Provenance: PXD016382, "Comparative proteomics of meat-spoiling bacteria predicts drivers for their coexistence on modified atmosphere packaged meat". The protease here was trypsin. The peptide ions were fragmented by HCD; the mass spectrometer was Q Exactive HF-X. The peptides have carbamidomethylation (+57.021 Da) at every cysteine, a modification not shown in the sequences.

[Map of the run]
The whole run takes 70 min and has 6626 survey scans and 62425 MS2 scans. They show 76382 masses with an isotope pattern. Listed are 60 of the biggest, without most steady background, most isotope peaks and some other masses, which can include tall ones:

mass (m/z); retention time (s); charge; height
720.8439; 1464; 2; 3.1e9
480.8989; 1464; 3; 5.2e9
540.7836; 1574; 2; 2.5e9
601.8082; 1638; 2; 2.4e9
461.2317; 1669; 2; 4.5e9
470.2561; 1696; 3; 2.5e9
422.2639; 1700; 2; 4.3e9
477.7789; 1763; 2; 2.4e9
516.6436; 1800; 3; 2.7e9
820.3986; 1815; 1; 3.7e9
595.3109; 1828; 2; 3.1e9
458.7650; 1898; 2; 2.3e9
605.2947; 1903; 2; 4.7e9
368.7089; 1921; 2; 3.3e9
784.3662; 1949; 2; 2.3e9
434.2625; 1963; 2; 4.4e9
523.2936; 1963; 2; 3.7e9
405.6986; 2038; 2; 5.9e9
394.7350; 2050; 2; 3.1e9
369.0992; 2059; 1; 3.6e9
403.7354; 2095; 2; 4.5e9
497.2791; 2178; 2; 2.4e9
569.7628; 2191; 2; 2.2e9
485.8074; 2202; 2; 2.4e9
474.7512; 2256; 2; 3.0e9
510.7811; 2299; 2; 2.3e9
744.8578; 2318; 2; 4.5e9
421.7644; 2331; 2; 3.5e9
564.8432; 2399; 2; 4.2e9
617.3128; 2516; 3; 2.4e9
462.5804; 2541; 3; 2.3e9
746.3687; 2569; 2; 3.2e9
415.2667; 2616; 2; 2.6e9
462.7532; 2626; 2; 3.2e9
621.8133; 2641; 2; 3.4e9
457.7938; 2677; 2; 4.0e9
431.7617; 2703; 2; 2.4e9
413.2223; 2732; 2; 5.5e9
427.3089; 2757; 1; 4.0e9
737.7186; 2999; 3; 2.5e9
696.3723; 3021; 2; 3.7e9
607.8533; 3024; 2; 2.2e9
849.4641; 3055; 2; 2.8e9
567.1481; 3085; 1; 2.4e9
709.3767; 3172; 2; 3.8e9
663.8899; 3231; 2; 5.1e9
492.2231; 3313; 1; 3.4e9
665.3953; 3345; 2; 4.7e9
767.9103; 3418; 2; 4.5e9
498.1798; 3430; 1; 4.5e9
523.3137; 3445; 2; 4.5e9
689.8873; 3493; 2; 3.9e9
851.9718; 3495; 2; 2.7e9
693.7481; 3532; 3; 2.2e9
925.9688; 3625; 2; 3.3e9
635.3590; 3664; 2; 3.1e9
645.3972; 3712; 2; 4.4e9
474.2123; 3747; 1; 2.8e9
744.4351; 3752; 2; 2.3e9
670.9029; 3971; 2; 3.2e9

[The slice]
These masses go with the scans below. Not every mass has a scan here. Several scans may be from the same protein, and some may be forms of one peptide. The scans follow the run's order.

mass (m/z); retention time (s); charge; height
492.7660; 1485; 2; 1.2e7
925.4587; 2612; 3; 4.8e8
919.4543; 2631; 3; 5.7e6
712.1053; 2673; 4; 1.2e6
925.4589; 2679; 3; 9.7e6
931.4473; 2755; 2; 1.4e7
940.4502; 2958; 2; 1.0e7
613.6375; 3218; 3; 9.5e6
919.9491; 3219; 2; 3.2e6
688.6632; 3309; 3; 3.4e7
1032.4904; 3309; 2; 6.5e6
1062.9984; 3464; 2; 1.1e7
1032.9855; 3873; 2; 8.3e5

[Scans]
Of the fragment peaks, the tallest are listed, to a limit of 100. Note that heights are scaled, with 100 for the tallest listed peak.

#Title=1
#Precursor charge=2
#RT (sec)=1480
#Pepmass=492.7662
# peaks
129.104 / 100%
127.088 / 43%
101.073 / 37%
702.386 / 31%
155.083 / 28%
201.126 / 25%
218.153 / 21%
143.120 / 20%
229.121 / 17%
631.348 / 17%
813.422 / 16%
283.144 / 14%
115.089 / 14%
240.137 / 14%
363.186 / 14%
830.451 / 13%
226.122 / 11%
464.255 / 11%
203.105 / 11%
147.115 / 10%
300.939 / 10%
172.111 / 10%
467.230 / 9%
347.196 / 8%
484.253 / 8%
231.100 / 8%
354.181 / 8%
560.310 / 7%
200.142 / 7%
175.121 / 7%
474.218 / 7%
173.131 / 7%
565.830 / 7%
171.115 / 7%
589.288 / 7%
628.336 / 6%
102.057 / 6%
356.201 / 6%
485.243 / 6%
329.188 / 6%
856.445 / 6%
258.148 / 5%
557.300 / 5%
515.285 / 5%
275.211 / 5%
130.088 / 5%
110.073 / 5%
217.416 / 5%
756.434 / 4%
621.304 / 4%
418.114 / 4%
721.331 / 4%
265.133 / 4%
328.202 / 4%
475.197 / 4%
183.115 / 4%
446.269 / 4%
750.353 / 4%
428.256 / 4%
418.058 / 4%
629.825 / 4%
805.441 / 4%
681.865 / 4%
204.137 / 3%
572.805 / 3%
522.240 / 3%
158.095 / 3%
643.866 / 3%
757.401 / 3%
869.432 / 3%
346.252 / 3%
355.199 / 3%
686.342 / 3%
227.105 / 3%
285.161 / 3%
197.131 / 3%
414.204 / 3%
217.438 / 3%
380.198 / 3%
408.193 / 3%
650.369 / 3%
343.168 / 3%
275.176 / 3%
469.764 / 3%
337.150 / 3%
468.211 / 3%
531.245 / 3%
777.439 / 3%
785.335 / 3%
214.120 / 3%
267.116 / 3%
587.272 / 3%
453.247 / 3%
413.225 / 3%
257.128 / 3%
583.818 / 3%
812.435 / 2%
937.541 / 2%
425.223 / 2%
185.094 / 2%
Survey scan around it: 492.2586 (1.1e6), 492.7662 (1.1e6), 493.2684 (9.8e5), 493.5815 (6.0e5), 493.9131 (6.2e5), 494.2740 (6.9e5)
Candidate: GPQAANVEKA
Confidence in the match: secure, 99%
Fragment annotation:
127.088	a2
101.073	Q immonium
702.386	y7
155.083	b2
201.126	y2-NH3
218.153	y2
631.348	y6
813.422	y8-NH3
283.144	b3
830.451	y8
464.255	y9^2
347.196	y3
484.253	precursor-NH3^2
354.181	b4
560.310	y5
200.142	y2-H2O
102.057	E immonium
329.188	y3-H2O
621.304	b7-NH3
265.133	b3-H2O
446.269	y4
750.353	b8-NH3
428.256	y4-H2O
522.240	b6-NH3
285.161	int ANV
414.204	int ANVE
408.193	b5-NH3
343.168	int NVE
257.128	int AAN
812.435	y8-H2O
425.223	b5

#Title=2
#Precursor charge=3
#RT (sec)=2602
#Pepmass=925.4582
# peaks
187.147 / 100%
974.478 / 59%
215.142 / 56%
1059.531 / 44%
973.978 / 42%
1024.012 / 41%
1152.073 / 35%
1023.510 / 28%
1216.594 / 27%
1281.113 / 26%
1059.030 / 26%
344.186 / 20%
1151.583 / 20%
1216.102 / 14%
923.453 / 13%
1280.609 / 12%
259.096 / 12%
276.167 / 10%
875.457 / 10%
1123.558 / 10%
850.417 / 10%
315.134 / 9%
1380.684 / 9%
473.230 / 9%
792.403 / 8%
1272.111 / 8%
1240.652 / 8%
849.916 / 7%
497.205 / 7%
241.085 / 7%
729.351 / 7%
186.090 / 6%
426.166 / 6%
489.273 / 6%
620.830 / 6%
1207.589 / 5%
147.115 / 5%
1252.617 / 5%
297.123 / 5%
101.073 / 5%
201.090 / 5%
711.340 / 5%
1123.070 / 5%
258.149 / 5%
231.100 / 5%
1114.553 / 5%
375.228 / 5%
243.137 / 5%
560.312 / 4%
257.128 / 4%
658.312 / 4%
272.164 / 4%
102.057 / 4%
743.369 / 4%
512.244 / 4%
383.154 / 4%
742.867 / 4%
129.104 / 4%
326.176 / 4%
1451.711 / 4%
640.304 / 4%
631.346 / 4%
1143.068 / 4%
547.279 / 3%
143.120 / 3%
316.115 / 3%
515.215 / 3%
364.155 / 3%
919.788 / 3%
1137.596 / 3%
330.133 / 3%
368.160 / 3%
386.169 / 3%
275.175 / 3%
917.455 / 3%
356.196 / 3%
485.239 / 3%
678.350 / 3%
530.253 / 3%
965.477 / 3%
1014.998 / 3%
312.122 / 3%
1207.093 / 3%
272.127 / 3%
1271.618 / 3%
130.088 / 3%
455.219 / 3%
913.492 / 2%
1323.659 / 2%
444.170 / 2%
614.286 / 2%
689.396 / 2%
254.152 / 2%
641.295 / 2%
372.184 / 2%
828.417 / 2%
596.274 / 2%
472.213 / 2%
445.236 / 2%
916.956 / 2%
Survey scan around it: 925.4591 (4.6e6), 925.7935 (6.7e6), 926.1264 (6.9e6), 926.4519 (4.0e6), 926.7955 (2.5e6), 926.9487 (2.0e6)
Candidate: TLEEGQAVTFDVEDGNRGPQAANVEK
Confidence in the match: secure, 99%
Fragment annotation:
187.147	a2
974.478	y18^2+i
215.142	b2
1059.531	y20^2+i
973.978	y18^2
1024.012	y19^2+i
1023.510	y19^2
1216.594	y23^2+i
1281.113	y24^2+i
1059.030	y20^2
344.186	b3
1216.102	y23^2
923.453	y17^2
1280.609	y24^2
259.096	int EE
850.417	y16^2+i
315.134	int EGQ
473.230	b4
792.403	y15^2
1272.111	y24-NH3^2
1240.652	y12
849.916	y16^2
241.085	int EE-H2O
729.351	b7
186.090	int GQ
489.273	y4
620.830	y12^2
1207.589	y23-NH3^2
147.115	y1
297.123	int EGQ-H2O
101.073	Q immonium
711.340	b7-H2O
258.149	y2-H2O
231.100	int EE-CO
1114.553	y21-NH3^2
375.228	y3
243.137	int LE
560.312	y5
257.128	int GQA
658.312	b6
272.164	int AVT
102.057	E immonium
743.369	y14^2+i
512.244	b5-H2O
742.867	y14^2
129.104	y1-H2O
326.176	b3-H2O
640.304	b6-H2O
631.346	y6
316.115	int EEG
364.155	int TFD
919.788	precursor-NH3^3
386.169	int EGQA
356.196	int GQAV
678.350	y13^2
530.253	b5
1014.998	y19-NH3^2
1207.093	y23-H2O^2
1271.618	y24-H2O^2
130.088	y1-NH3
455.219	b4-H2O
913.492	y9
254.152	int AVT-H2O
372.184	int LEE
828.417	b8
445.236	a4
Apparently also in the isolation window: EAEAAGADYVGESDLVQK, 2+, precursor 926.44. Ions: b2 201.090, y2 275.175, b3 330.133, b5 472.213, y6 689.396, y8 875.457, y10 1137.596, y11 1252.617, y12 1323.659, y13 1380.684, y14 1451.711

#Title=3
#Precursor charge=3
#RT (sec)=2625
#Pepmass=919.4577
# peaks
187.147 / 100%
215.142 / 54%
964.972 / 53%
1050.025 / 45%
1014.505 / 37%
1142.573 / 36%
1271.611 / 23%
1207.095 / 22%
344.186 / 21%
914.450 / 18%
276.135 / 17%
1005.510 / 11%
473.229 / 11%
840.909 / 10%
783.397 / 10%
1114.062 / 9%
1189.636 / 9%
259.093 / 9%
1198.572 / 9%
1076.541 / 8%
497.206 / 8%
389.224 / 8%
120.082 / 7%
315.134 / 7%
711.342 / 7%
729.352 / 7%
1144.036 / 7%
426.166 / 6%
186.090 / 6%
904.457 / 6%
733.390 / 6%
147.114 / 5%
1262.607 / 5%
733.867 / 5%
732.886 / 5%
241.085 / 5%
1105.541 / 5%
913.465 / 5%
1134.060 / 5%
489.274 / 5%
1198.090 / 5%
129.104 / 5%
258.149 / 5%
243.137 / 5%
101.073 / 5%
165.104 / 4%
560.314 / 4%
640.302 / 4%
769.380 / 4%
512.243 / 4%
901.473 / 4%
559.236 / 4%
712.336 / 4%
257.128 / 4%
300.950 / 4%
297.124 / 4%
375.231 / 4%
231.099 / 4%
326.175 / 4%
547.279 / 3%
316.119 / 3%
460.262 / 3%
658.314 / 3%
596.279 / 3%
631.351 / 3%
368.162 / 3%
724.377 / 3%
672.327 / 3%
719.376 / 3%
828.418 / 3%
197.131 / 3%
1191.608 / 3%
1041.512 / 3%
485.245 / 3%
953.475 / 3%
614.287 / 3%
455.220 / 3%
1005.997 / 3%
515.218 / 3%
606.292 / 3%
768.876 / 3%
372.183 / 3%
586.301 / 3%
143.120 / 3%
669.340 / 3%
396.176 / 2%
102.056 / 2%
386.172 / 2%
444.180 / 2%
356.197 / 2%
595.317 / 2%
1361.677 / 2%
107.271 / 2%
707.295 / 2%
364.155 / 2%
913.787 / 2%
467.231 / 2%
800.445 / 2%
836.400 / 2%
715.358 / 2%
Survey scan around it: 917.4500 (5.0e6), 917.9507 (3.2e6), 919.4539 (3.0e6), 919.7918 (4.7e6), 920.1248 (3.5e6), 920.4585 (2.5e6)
Against scan 2, this peptide measures about 18.00 Da lighter. Shared peaks include scan 2's b6, b7, b8, y1, y3, y4, y5 and y6. Moved by the same mass, divided by the ion's charge: that scan's y13^2 to 669.340, y14^2 to 733.867, y15^2 to 783.397, y16^2 to 840.909, y17^2 to 914.450.
Candidate: TLEEGQAVTFDVED[Dehydrated]GNRGPQAANVEK
Confidence in the match: favoured, 75%
Fragment annotation:
187.147	a2
215.142	b2
964.972	y18^2
1050.025	y20^2
1014.505	y19^2
1142.573	y22^2
1271.611	y24^2
1207.095	y23^2
344.186	b3
914.450	y17^2
1005.510	y19-H2O^2
473.229	b4
840.909	y16^2
783.397	y15^2
1114.062	y21^2
1198.572	y23-NH3^2
1076.541	b10
120.082	F immonium
315.134	int EGQ
711.342	b7-H2O
729.352	b7
186.090	int GQ
147.114	y1
1262.607	y24-H2O^2
733.867	y14^2
1105.541	y21-NH3^2
1134.060	y22-NH3^2
489.274	y4
1198.090	y23-H2O^2
129.104	y1-H2O
258.149	y2-H2O
243.137	int LE
101.073	Q immonium
560.314	y5
640.302	b6-H2O
512.243	b5-H2O
257.128	int GQA
297.124	int EGQ-H2O
375.231	y3
326.175	b3-H2O
316.119	int EEG
658.314	b6
631.351	y6
828.418	b8
197.131	b2-H2O
1041.512	y20-NH3^2
455.220	b4-H2O
1005.997	y19-NH3^2
372.183	int LEE
669.340	y13^2
102.056	E immonium
386.172	int EGQA
444.180	int EEGQ
356.197	int GQAV
364.155	int TFD
913.787	precursor-NH3^3

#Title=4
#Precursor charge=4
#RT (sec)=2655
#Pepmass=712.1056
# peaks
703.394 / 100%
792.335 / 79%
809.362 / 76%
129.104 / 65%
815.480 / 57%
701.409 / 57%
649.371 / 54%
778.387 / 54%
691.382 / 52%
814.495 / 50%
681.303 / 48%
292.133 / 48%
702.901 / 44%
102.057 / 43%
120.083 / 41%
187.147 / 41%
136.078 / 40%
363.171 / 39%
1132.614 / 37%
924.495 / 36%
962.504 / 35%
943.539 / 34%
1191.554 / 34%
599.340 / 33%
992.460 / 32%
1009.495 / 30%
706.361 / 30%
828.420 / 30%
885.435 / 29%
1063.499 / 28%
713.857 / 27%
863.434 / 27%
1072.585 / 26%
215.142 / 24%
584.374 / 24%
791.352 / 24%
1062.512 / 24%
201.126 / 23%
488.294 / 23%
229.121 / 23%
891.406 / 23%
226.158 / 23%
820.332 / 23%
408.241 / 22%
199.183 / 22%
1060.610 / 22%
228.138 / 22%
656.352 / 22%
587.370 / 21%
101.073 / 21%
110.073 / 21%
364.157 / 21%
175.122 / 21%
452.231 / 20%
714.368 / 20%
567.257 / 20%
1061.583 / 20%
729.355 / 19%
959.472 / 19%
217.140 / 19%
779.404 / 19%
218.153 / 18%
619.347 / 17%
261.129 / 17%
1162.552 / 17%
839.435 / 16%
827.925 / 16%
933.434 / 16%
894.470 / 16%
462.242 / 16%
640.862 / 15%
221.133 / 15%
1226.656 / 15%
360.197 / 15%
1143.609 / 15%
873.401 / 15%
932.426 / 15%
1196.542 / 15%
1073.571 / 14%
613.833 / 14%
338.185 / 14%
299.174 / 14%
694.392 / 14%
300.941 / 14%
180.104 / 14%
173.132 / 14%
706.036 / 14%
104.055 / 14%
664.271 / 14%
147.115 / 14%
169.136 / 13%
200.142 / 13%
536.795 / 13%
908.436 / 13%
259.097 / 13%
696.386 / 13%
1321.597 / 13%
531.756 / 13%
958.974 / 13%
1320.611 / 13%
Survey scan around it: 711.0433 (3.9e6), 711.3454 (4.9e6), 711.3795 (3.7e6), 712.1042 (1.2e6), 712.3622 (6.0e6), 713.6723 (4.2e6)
Against scan 2, this peptide measures about 71.04 Da heavier. The peaks in common include scan 2's b2, b7 and b8. Moved by the same mass, divided by the ion's charge: scan 2's y1 to 218.153 (y2 here), y12^2 to 656.352 (y13^2 here), y13^2 to 713.857 (y14^2 here), y14^2 to 778.387 (y15^2 here), y15^2 to 827.925 (y16^2 here).
Candidate: TLEEGQAVTFDVEDGNRGPQAANVEKA
Confidence in the match: probable, 90%
Fragment annotation:
778.387	y15^2
102.057	E immonium
120.083	F immonium
187.147	a2
1009.495	y19^2
706.361	y20^3
828.420	b8
885.435	y17^2
1063.499	b20-H2O^2
713.857	y14^2
215.142	b2
201.126	y2-NH3
656.352	y13^2
101.073	Q immonium
729.355	b7
959.472	y18^2+i
218.153	y2
827.925	y16^2
200.142	y2-H2O
958.974	y18^2

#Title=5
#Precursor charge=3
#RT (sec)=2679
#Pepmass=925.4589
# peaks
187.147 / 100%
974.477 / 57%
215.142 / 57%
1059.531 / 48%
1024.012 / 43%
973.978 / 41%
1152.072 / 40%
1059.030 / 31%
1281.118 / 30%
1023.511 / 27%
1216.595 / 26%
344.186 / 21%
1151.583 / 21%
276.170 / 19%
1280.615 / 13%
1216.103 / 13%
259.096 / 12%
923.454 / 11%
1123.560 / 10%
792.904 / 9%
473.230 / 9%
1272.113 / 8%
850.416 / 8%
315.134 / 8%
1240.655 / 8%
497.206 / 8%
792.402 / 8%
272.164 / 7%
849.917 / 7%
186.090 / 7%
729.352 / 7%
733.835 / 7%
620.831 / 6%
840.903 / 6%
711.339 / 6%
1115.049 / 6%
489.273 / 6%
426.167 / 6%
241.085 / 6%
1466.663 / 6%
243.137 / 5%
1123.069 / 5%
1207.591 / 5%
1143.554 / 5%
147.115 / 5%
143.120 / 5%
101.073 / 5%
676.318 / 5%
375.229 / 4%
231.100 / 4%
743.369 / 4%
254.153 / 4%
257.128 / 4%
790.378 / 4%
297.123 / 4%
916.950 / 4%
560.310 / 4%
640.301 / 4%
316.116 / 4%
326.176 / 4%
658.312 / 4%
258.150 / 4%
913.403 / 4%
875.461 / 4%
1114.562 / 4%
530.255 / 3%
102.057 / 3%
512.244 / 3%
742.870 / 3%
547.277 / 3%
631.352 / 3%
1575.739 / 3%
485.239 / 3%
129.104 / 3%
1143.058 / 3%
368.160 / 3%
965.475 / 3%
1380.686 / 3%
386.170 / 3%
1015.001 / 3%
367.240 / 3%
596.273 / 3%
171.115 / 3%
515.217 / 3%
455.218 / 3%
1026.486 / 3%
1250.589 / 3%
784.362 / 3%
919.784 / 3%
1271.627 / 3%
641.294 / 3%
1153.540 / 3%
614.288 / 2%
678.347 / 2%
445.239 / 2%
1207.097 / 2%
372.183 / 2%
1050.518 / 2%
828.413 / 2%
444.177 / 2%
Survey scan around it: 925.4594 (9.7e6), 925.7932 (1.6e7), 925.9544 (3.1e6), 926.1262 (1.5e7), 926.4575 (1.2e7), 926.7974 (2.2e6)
The same precursor as scan 2. Recurring here: scan 2's y15^2, y16^2, y17^2, y18^2, y19^2, y20^2, y23^2 and y24^2.
Candidate: TLEEGQAVTFDVEDGNRGPQAANVEK
Confidence in the match: secure, 99%
Fragment annotation:
187.147	a2
974.477	y18^2+i
215.142	b2
1059.531	y20^2+i
1024.012	y19^2+i
973.978	y18^2
1059.030	y20^2
1281.118	y24^2+i
1023.511	y19^2
1216.595	y23^2+i
344.186	b3
1280.615	y24^2
1216.103	y23^2
259.096	int EE
923.454	y17^2
792.904	y15^2+i
473.230	b4
1272.113	y24-NH3^2
850.416	y16^2+i
315.134	int EGQ
1240.655	y12
792.402	y15^2
272.164	int AVT
849.917	y16^2
186.090	int GQ
729.352	b7
620.831	y12^2
711.339	b7-H2O
489.273	y4
241.085	int EE-H2O
243.137	int LE
1123.069	y21^2
1207.591	y23-H2O^2+i
1143.554	b22^2
147.115	y1
143.120	int AV-CO
101.073	Q immonium
375.229	y3
231.100	int EE-CO
743.369	y14^2+i
254.153	int AVT-H2O
257.128	int GQA
297.123	int EGQ-H2O
560.310	y5
640.301	b6-H2O
316.116	int EEG
326.176	b3-H2O
658.312	b6
258.150	y2-H2O
530.255	b5
102.057	E immonium
512.244	b5-H2O
742.870	y14^2
631.352	y6
129.104	y1-H2O
1143.058	y22-NH3^2
386.170	int EGQA
1015.001	y19-NH3^2
171.115	int AV
455.218	b4-H2O
919.784	precursor-NH3^3
678.347	y13^2
1207.097	y23-H2O^2
372.183	int LEE
1050.518	y20-NH3^2
828.413	b8
444.177	int EEGQ

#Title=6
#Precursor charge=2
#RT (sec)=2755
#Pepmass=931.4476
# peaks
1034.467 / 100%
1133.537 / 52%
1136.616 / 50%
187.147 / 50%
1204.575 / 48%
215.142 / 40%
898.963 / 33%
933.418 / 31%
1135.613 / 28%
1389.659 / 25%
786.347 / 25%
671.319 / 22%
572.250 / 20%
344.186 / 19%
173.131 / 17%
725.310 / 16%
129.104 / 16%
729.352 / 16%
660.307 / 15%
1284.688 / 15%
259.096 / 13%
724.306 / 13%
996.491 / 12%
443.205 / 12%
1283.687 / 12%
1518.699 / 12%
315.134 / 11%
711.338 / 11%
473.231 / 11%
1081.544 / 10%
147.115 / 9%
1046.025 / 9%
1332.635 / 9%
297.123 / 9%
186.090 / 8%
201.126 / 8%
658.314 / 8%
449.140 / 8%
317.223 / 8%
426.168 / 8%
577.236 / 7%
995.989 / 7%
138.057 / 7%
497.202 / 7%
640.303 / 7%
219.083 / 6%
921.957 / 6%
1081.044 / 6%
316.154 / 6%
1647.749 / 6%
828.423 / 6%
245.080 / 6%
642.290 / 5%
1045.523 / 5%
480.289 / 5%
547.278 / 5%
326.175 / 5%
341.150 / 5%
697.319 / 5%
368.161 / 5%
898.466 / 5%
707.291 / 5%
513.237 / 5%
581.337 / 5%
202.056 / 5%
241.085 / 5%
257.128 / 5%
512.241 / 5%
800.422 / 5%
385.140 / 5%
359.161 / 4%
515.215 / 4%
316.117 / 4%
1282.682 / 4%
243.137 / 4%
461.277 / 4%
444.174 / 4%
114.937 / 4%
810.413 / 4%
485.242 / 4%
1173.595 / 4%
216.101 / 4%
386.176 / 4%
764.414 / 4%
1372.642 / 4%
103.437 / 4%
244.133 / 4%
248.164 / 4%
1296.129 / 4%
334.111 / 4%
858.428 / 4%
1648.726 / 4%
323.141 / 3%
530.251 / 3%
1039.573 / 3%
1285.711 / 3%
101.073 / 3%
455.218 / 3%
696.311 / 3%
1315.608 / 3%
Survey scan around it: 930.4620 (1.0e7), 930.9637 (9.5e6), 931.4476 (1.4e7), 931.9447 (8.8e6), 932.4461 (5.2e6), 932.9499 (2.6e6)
Compared with scan 2, the neutral mass is about 912.47 Da lighter. The peaks in common include that scan's b2, b3, b4, b5, b6, b7 and b8.
Candidate: TLEEGQAVTFDVED[Dehydrated]GNR
Confidence in the match: probable, 85%
Fragment annotation:
1034.467	y9
1133.537	y10
187.147	a2
1204.575	y11
215.142	b2
933.418	y8
1389.659	y13
786.347	y7
671.319	y6
572.250	y5
344.186	b3
173.131	int VT-CO
729.352	b7
259.096	int EE
443.205	y4
1518.699	y14
315.134	int EGQ
711.338	b7-H2O
473.231	b4
1332.635	y12
297.123	int EGQ-H2O
186.090	int GQ
201.126	int VT
658.314	b6
640.303	b6-H2O
1647.749	y15
828.423	b8
326.175	b3-H2O
241.085	int EE-H2O
257.128	int GQA
512.241	b5-H2O
800.422	a8
316.117	int EEG
243.137	int LE
810.413	b8-H2O
1372.642	y13-NH3
530.251	b5
101.073	Q immonium
455.218	b4-H2O
1315.608	y12-NH3

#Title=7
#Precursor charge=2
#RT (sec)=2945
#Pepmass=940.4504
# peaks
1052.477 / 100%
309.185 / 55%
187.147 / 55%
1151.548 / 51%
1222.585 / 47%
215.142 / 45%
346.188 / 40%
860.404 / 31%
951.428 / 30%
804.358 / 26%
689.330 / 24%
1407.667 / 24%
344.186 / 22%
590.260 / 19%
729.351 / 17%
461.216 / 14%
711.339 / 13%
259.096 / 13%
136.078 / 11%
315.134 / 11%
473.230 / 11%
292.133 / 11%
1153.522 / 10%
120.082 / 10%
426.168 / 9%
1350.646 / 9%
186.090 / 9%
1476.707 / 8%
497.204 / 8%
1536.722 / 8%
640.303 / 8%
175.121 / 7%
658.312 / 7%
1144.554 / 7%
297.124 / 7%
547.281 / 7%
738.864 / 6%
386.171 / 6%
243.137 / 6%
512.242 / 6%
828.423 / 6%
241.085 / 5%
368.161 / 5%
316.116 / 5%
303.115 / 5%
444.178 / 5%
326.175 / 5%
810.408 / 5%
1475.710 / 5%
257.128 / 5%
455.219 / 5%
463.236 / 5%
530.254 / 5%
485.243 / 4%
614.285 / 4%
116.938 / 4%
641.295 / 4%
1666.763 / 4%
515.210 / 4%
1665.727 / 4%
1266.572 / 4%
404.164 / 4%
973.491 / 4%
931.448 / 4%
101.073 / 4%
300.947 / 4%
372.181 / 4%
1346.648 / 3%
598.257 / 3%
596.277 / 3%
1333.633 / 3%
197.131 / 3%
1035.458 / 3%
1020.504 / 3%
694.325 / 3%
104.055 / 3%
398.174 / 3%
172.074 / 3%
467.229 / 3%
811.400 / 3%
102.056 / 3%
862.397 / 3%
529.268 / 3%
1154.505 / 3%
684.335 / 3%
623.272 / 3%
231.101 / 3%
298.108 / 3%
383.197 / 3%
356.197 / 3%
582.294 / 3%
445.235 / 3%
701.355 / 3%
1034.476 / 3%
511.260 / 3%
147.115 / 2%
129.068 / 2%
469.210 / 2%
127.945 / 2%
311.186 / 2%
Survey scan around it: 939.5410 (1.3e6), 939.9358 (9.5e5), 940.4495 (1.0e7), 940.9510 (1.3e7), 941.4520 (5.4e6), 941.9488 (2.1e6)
Against scan 6, this peptide measures about 18.01 Da heavier. Shared peaks include scan 6's b2, b3, b4, b5, b6, b7 and b8. Shifted by that mass: that scan's y4 to 461.216, y5 to 590.260, y6 to 689.330, y7 to 804.358, y8 to 951.428.
Candidate: TLEEGQAVTFDVEDGNR
Confidence in the match: secure, 99%
Fragment annotation:
1052.477	y9
187.147	a2
1151.548	y10
1222.585	y11
215.142	b2
346.188	y3
951.428	y8
804.358	y7
689.330	y6
1407.667	y13
344.186	b3
590.260	y5
729.351	b7
461.216	y4
711.339	b7-H2O
259.096	int EE
315.134	int EGQ
473.230	b4
120.082	F immonium
1350.646	y12
186.090	int GQ
1536.722	y14
640.303	b6-H2O
175.121	y1
658.312	b6
297.124	int EGQ-H2O
386.171	int EGQA
243.137	int LE
512.242	b5-H2O
828.423	b8
241.085	int EE-H2O
316.116	int EEG
444.178	int EEGQ
326.175	b3-H2O
810.408	b8-H2O
257.128	int GQA
455.219	b4-H2O
530.254	b5
931.448	precursor-H2O^2
101.073	Q immonium
372.181	int LEE
197.131	b2-H2O
1035.458	y9-NH3
172.074	int GN
811.400	b8-NH3
102.056	E immonium
231.101	int EE-CO
298.108	int EEG-H2O
356.197	int GQAV
445.235	a4
701.355	a7
1034.476	y9-H2O

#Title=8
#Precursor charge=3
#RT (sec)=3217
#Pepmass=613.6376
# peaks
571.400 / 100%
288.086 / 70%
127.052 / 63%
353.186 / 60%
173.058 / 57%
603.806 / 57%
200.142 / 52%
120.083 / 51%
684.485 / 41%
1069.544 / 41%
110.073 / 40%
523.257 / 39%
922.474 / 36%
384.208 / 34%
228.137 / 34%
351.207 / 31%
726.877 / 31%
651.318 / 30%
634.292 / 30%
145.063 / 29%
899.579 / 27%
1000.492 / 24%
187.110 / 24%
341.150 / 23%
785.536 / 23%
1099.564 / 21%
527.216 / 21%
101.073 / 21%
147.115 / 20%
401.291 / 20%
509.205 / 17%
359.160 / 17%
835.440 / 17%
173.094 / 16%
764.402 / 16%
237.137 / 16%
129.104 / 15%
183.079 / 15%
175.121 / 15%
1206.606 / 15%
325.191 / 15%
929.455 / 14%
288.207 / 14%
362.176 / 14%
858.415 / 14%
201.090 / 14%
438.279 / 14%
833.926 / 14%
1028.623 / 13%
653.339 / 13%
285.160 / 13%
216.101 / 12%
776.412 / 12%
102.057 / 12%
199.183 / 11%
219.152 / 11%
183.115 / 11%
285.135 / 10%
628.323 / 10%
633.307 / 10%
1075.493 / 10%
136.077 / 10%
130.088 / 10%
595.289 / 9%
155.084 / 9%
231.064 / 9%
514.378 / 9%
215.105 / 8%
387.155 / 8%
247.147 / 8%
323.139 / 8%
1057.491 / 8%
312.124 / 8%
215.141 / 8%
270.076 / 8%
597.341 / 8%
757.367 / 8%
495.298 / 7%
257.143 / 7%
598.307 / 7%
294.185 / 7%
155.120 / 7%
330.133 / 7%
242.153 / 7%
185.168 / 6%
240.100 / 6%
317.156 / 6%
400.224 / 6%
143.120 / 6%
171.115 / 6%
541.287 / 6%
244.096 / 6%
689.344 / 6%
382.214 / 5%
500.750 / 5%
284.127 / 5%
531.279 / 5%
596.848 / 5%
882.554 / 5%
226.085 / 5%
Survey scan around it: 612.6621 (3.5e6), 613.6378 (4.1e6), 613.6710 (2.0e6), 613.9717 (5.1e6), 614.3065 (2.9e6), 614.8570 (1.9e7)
Candidate: GDDVFVHFSAIQGDGFK
Confidence in the match: secure, 99%
Fragment annotation:
288.086	b3
173.058	b2
603.806	y11^2
120.083	F immonium
1069.544	y10
110.073	H immonium
523.257	y5
922.474	y9
384.208	int FVH
351.207	y3
726.877	y13^2
651.318	y6
634.292	y6-NH3
145.063	a2
101.073	Q immonium
147.115	y1
359.160	a4
835.440	y8
764.402	y7
129.104	y1-H2O
1206.606	y11
362.176	int DVF
833.926	y15^2
653.339	y12^2
776.412	y14^2
633.307	y6-H2O
1075.493	b10
130.088	y1-NH3
595.289	y11-NH3^2
387.155	b4
1057.491	b10-H2O
270.076	b3-H2O
294.185	y2
330.133	int DDV
317.156	y6-H2O^2
400.224	int SAIQ
531.279	int FVHF

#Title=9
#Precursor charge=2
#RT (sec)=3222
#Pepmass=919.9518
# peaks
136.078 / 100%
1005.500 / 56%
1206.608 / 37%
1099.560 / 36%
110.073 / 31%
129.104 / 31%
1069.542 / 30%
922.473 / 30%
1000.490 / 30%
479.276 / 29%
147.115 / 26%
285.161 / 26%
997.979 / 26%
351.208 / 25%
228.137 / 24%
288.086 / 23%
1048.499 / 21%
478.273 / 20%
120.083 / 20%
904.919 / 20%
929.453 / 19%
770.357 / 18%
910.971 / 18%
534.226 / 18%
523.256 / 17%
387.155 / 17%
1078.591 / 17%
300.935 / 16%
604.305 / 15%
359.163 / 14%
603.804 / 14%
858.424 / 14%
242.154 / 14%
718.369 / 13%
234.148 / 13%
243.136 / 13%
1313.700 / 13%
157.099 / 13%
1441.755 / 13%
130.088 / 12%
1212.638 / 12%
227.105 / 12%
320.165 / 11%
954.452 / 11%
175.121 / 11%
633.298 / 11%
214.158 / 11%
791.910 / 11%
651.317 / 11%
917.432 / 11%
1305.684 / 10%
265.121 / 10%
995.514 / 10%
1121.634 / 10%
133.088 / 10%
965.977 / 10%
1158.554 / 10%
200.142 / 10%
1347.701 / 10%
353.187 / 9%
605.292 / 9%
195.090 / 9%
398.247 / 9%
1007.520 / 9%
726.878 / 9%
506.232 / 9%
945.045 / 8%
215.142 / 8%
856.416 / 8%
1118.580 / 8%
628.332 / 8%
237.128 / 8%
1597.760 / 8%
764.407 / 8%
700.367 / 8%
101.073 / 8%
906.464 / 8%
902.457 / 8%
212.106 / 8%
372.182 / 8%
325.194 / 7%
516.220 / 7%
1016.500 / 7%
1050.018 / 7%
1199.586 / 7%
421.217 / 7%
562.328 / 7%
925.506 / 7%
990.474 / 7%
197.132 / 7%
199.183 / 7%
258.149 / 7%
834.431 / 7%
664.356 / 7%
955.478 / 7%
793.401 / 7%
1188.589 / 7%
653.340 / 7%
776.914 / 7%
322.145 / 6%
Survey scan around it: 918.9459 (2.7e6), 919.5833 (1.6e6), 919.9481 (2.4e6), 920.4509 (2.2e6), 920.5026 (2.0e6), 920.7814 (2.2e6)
Same neutral mass as scan 8, in a different charge state and at about the same time. The peaks in common include that scan's y6, y7, y9, y10, y11, y11^2, y12^2 and y13^2.
Candidate: GDDVFVHFSAIQGDGFK
Confidence in the match: secure, 99%
Fragment annotation:
1206.608	y11
110.073	H immonium
129.104	y1-H2O
1069.542	y10
922.473	y9
147.115	y1
351.208	y3
288.086	b3
120.083	F immonium
770.357	b7
534.226	b5
523.256	y5
387.155	b4
604.305	y11^2+i
359.163	a4
603.804	y11^2
718.369	y13-NH3^2
130.088	y1-NH3
633.298	b6
651.317	y6
917.432	b8
1305.684	y12
726.878	y13^2
506.232	y5-NH3
764.407	y7
101.073	Q immonium
516.220	b5-H2O
1188.589	b11
653.340	y12^2

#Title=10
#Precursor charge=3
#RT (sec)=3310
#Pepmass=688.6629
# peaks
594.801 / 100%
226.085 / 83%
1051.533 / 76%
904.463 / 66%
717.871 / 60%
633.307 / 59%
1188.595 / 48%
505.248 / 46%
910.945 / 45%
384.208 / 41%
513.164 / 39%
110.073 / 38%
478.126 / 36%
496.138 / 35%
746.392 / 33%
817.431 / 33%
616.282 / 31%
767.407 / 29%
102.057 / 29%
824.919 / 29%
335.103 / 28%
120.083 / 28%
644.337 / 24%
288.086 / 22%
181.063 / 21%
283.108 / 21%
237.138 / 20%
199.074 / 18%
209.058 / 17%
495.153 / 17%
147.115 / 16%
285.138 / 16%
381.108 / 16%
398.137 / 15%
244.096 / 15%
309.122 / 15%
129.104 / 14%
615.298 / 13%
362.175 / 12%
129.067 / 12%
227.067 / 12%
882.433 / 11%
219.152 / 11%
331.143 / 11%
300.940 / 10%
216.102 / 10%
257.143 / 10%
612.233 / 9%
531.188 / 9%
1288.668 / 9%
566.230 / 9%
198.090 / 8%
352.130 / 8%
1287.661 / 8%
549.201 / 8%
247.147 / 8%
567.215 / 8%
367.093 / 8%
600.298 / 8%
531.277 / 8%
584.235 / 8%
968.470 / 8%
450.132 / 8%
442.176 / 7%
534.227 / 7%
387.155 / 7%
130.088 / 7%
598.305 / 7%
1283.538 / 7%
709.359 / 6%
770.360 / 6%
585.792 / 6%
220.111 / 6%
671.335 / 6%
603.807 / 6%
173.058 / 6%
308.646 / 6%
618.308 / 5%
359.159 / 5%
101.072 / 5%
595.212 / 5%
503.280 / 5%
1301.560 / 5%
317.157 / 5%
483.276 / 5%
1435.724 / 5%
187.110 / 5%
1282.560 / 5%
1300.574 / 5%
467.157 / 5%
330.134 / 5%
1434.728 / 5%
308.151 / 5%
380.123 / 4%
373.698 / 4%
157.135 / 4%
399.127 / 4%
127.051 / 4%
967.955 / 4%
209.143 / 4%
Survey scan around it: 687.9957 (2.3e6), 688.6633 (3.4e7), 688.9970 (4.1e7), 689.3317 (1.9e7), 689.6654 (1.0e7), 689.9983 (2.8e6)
Candidate: ENGDDVFVHFSAIQGD[Dehydrated]GFK
Confidence in the match: probable, 85%
Fragment annotation:
594.801	y11^2
226.085	b2-H2O
1051.533	y10
904.463	y9
717.871	y13^2
633.307	y6
1188.595	y11
505.248	y5
910.945	y17^2
384.208	int FVH
513.164	b5-H2O
110.073	H immonium
746.392	y7
817.431	y8
616.282	y6-NH3
767.407	y14^2
102.057	a1
824.919	y15^2
120.083	F immonium
644.337	y12^2
288.086	int GDD
283.108	b3-H2O
237.138	int VH
147.115	y1
285.138	int HF
398.137	b4-H2O
244.096	b2
129.104	y1-H2O
615.298	y6-H2O
362.175	int DVF
227.067	b2-NH3
882.433	y16^2
219.152	int VF-CO
216.102	a2
257.143	int HF-CO
612.233	b6-H2O
1288.668	y12+i
1287.661	y12
247.147	int VF
531.277	int FVHF
387.155	int GDDV
130.088	y1-NH3
709.359	y13-NH3^2
585.792	y11-H2O^2
173.058	int GD
308.646	y6-NH3^2
101.072	Q immonium
1301.560	b12-NH3
317.157	y6^2
483.276	int VFVH
1435.724	y13+i
1300.574	b12-H2O
330.134	int DDV
1434.728	y13
308.151	y6-H2O^2
373.698	y7^2
209.143	int VH-CO

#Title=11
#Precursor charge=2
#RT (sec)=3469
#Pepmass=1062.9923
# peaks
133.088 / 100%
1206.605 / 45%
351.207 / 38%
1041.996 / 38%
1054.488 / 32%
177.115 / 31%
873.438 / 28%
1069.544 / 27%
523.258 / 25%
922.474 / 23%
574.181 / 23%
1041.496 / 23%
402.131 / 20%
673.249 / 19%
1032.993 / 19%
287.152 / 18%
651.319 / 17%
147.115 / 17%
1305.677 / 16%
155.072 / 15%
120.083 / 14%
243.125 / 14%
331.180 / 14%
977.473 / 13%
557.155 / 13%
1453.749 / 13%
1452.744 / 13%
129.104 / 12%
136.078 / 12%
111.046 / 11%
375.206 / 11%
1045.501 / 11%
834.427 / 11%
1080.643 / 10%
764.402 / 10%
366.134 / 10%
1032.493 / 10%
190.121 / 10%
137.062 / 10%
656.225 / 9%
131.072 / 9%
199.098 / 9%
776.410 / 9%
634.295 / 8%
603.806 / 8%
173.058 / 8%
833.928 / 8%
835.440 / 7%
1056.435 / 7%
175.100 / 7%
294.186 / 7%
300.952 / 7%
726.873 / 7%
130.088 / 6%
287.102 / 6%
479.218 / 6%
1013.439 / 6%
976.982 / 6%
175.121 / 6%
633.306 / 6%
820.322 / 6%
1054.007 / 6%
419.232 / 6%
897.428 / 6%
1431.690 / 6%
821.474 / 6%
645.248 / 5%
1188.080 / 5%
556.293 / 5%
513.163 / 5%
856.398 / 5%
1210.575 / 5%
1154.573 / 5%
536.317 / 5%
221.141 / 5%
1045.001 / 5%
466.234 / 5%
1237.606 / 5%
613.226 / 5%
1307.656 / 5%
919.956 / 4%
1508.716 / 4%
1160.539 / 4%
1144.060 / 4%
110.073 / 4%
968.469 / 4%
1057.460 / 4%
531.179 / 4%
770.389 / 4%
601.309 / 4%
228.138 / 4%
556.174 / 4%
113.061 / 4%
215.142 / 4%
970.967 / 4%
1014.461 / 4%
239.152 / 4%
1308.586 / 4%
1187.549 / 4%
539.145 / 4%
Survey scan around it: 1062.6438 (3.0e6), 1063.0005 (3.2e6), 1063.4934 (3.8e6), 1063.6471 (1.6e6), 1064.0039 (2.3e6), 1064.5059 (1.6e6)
Compared with scan 8, the neutral mass is about 286.08 Da heavier. Recurring here: that scan's y8, y9, y10, y11, y11^2, y13^2, y14^2 and y15^2. Moved by the same mass: scan 8's b4 to 673.249 (b6 here).
Candidate: [Carbamyl]-ENGDDVFVHFSAIQGDGFK
Confidence in the match: probable, 90%
Fragment annotation:
1206.605	y11
351.207	y3
1054.488	precursor-NH3^2
1069.544	y10
523.258	y5
922.474	y9
574.181	b5
402.131	int NGDD
673.249	b6
651.319	y6
147.115	y1
1305.677	y12
120.083	F immonium
557.155	b5-NH3
1453.749	y13+i
1452.744	y13
129.104	y1-H2O
834.427	y15^2+i
764.402	y7
656.225	b6-NH3
776.410	y14^2
634.295	y6-NH3
603.806	y11^2
173.058	b1
833.928	y15^2
835.440	y8
294.186	y2
726.873	y13^2
130.088	y1-NH3
287.102	b2
633.306	y6-H2O
820.322	b7
419.232	int FSAI
466.234	y4
919.956	y17^2
110.073	H immonium
556.174	b5-H2O

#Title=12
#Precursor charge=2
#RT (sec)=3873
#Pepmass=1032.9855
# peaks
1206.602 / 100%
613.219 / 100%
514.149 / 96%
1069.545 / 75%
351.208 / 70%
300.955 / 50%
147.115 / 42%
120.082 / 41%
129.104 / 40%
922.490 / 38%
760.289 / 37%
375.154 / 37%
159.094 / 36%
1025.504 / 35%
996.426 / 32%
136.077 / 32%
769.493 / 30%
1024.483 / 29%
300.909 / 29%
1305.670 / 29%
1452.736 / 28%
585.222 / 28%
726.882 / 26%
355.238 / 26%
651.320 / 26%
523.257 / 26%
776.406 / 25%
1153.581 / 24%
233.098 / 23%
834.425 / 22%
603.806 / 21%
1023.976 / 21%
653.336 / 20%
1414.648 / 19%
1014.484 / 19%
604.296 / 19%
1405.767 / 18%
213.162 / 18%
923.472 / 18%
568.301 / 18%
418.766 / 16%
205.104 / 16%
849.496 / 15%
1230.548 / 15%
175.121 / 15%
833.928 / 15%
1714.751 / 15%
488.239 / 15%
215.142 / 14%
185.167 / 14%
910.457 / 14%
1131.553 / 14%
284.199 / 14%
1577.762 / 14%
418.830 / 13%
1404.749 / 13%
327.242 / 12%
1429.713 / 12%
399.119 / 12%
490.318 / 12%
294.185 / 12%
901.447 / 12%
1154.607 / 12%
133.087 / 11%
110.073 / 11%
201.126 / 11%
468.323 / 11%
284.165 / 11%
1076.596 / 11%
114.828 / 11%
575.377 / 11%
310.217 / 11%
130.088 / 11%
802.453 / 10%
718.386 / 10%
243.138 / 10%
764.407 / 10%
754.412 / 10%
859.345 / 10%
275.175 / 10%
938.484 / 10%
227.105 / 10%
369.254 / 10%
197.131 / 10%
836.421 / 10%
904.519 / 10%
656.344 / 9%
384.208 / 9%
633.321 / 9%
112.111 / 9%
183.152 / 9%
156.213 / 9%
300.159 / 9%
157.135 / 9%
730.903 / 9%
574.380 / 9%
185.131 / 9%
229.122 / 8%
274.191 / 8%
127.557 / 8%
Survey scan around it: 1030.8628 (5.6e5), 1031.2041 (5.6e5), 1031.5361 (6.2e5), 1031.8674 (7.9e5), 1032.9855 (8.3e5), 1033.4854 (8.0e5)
Relative to scan 11, this peptide measures about 60.01 Da lighter. Recurring here: that scan's y10, y11, y11^2, y12, y13, y13^2, y14^2 and y15^2.
Candidate: EN[Ammonia-loss]GDDVFVHFSAIQGDGFK
Confidence in the match: favoured, 70%
Fragment annotation:
1206.602	y11
613.219	b6
514.149	b5
1069.545	y10
351.208	y3
147.115	y1
120.082	F immonium
129.104	y1-H2O
922.490	y9
760.289	b7
996.426	b9
1024.483	precursor-NH3^2
1305.670	y12
1452.736	y13
585.222	a6
726.882	y13^2
651.320	y6
523.257	y5
776.406	y14^2
834.425	y15^2+i
603.806	y11^2
1023.976	precursor-H2O^2
653.336	y12^2
1414.648	b13
833.928	y15^2
1714.751	b16
399.119	b4
294.185	y2
110.073	H immonium
130.088	y1-NH3
764.407	y7
859.345	b8
384.208	int FVH
157.135	int AI-CO
185.131	int AI

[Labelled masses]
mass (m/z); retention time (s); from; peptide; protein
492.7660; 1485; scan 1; GPQAANVEKA; Cold-shock protein (A0AAW9K9G6)
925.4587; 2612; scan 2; TLEEGQAVTFDVEDGNRGPQAANVEK; Cold-shock protein (A0AAW9K9G6)
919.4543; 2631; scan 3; TLEEGQAVTFDVED[Dehydrated]GNRGPQAANVEK (uncertain); Cold-shock protein (A0AAW9K9G6), if the peptide is right
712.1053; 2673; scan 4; TLEEGQAVTFDVEDGNRGPQAANVEKA; Cold-shock protein (A0AAW9K9G6)
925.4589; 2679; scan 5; TLEEGQAVTFDVEDGNRGPQAANVEK; Cold-shock protein (A0AAW9K9G6)
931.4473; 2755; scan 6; TLEEGQAVTFDVED[Dehydrated]GNR; Cold-shock protein (A0AAW9K9G6)
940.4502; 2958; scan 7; TLEEGQAVTFDVEDGNR; Cold-shock protein (A0AAW9K9G6)
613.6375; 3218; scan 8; GDDVFVHFSAIQGDGFK; Cold-shock protein (A0AAW9K9G6)
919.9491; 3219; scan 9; GDDVFVHFSAIQGDGFK; Cold-shock protein (A0AAW9K9G6)
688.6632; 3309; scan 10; ENGDDVFVHFSAIQGD[Dehydrated]GFK; Cold-shock protein (A0AAW9K9G6)
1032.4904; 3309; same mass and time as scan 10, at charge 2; ENGDDVFVHFSAIQGD[Dehydrated]GFK; Cold-shock protein (A0AAW9K9G6)
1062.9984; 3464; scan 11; [Carbamyl]-ENGDDVFVHFSAIQGDGFK; Cold-shock protein (A0AAW9K9G6)
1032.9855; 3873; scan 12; EN[Ammonia-loss]GDDVFVHFSAIQGDGFK (uncertain); Cold-shock protein (A0AAW9K9G6), if the peptide is right

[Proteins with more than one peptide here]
- Scans 1, 2, 4, 5, 6, 7, 8, 9, 10 and 11: 6 peptides of Cold-shock protein (RAK27_16310, A0AAW9K9G6). These scans cover residues 21-66 of its 66 residues. Scans 3 and 12 may belong here too.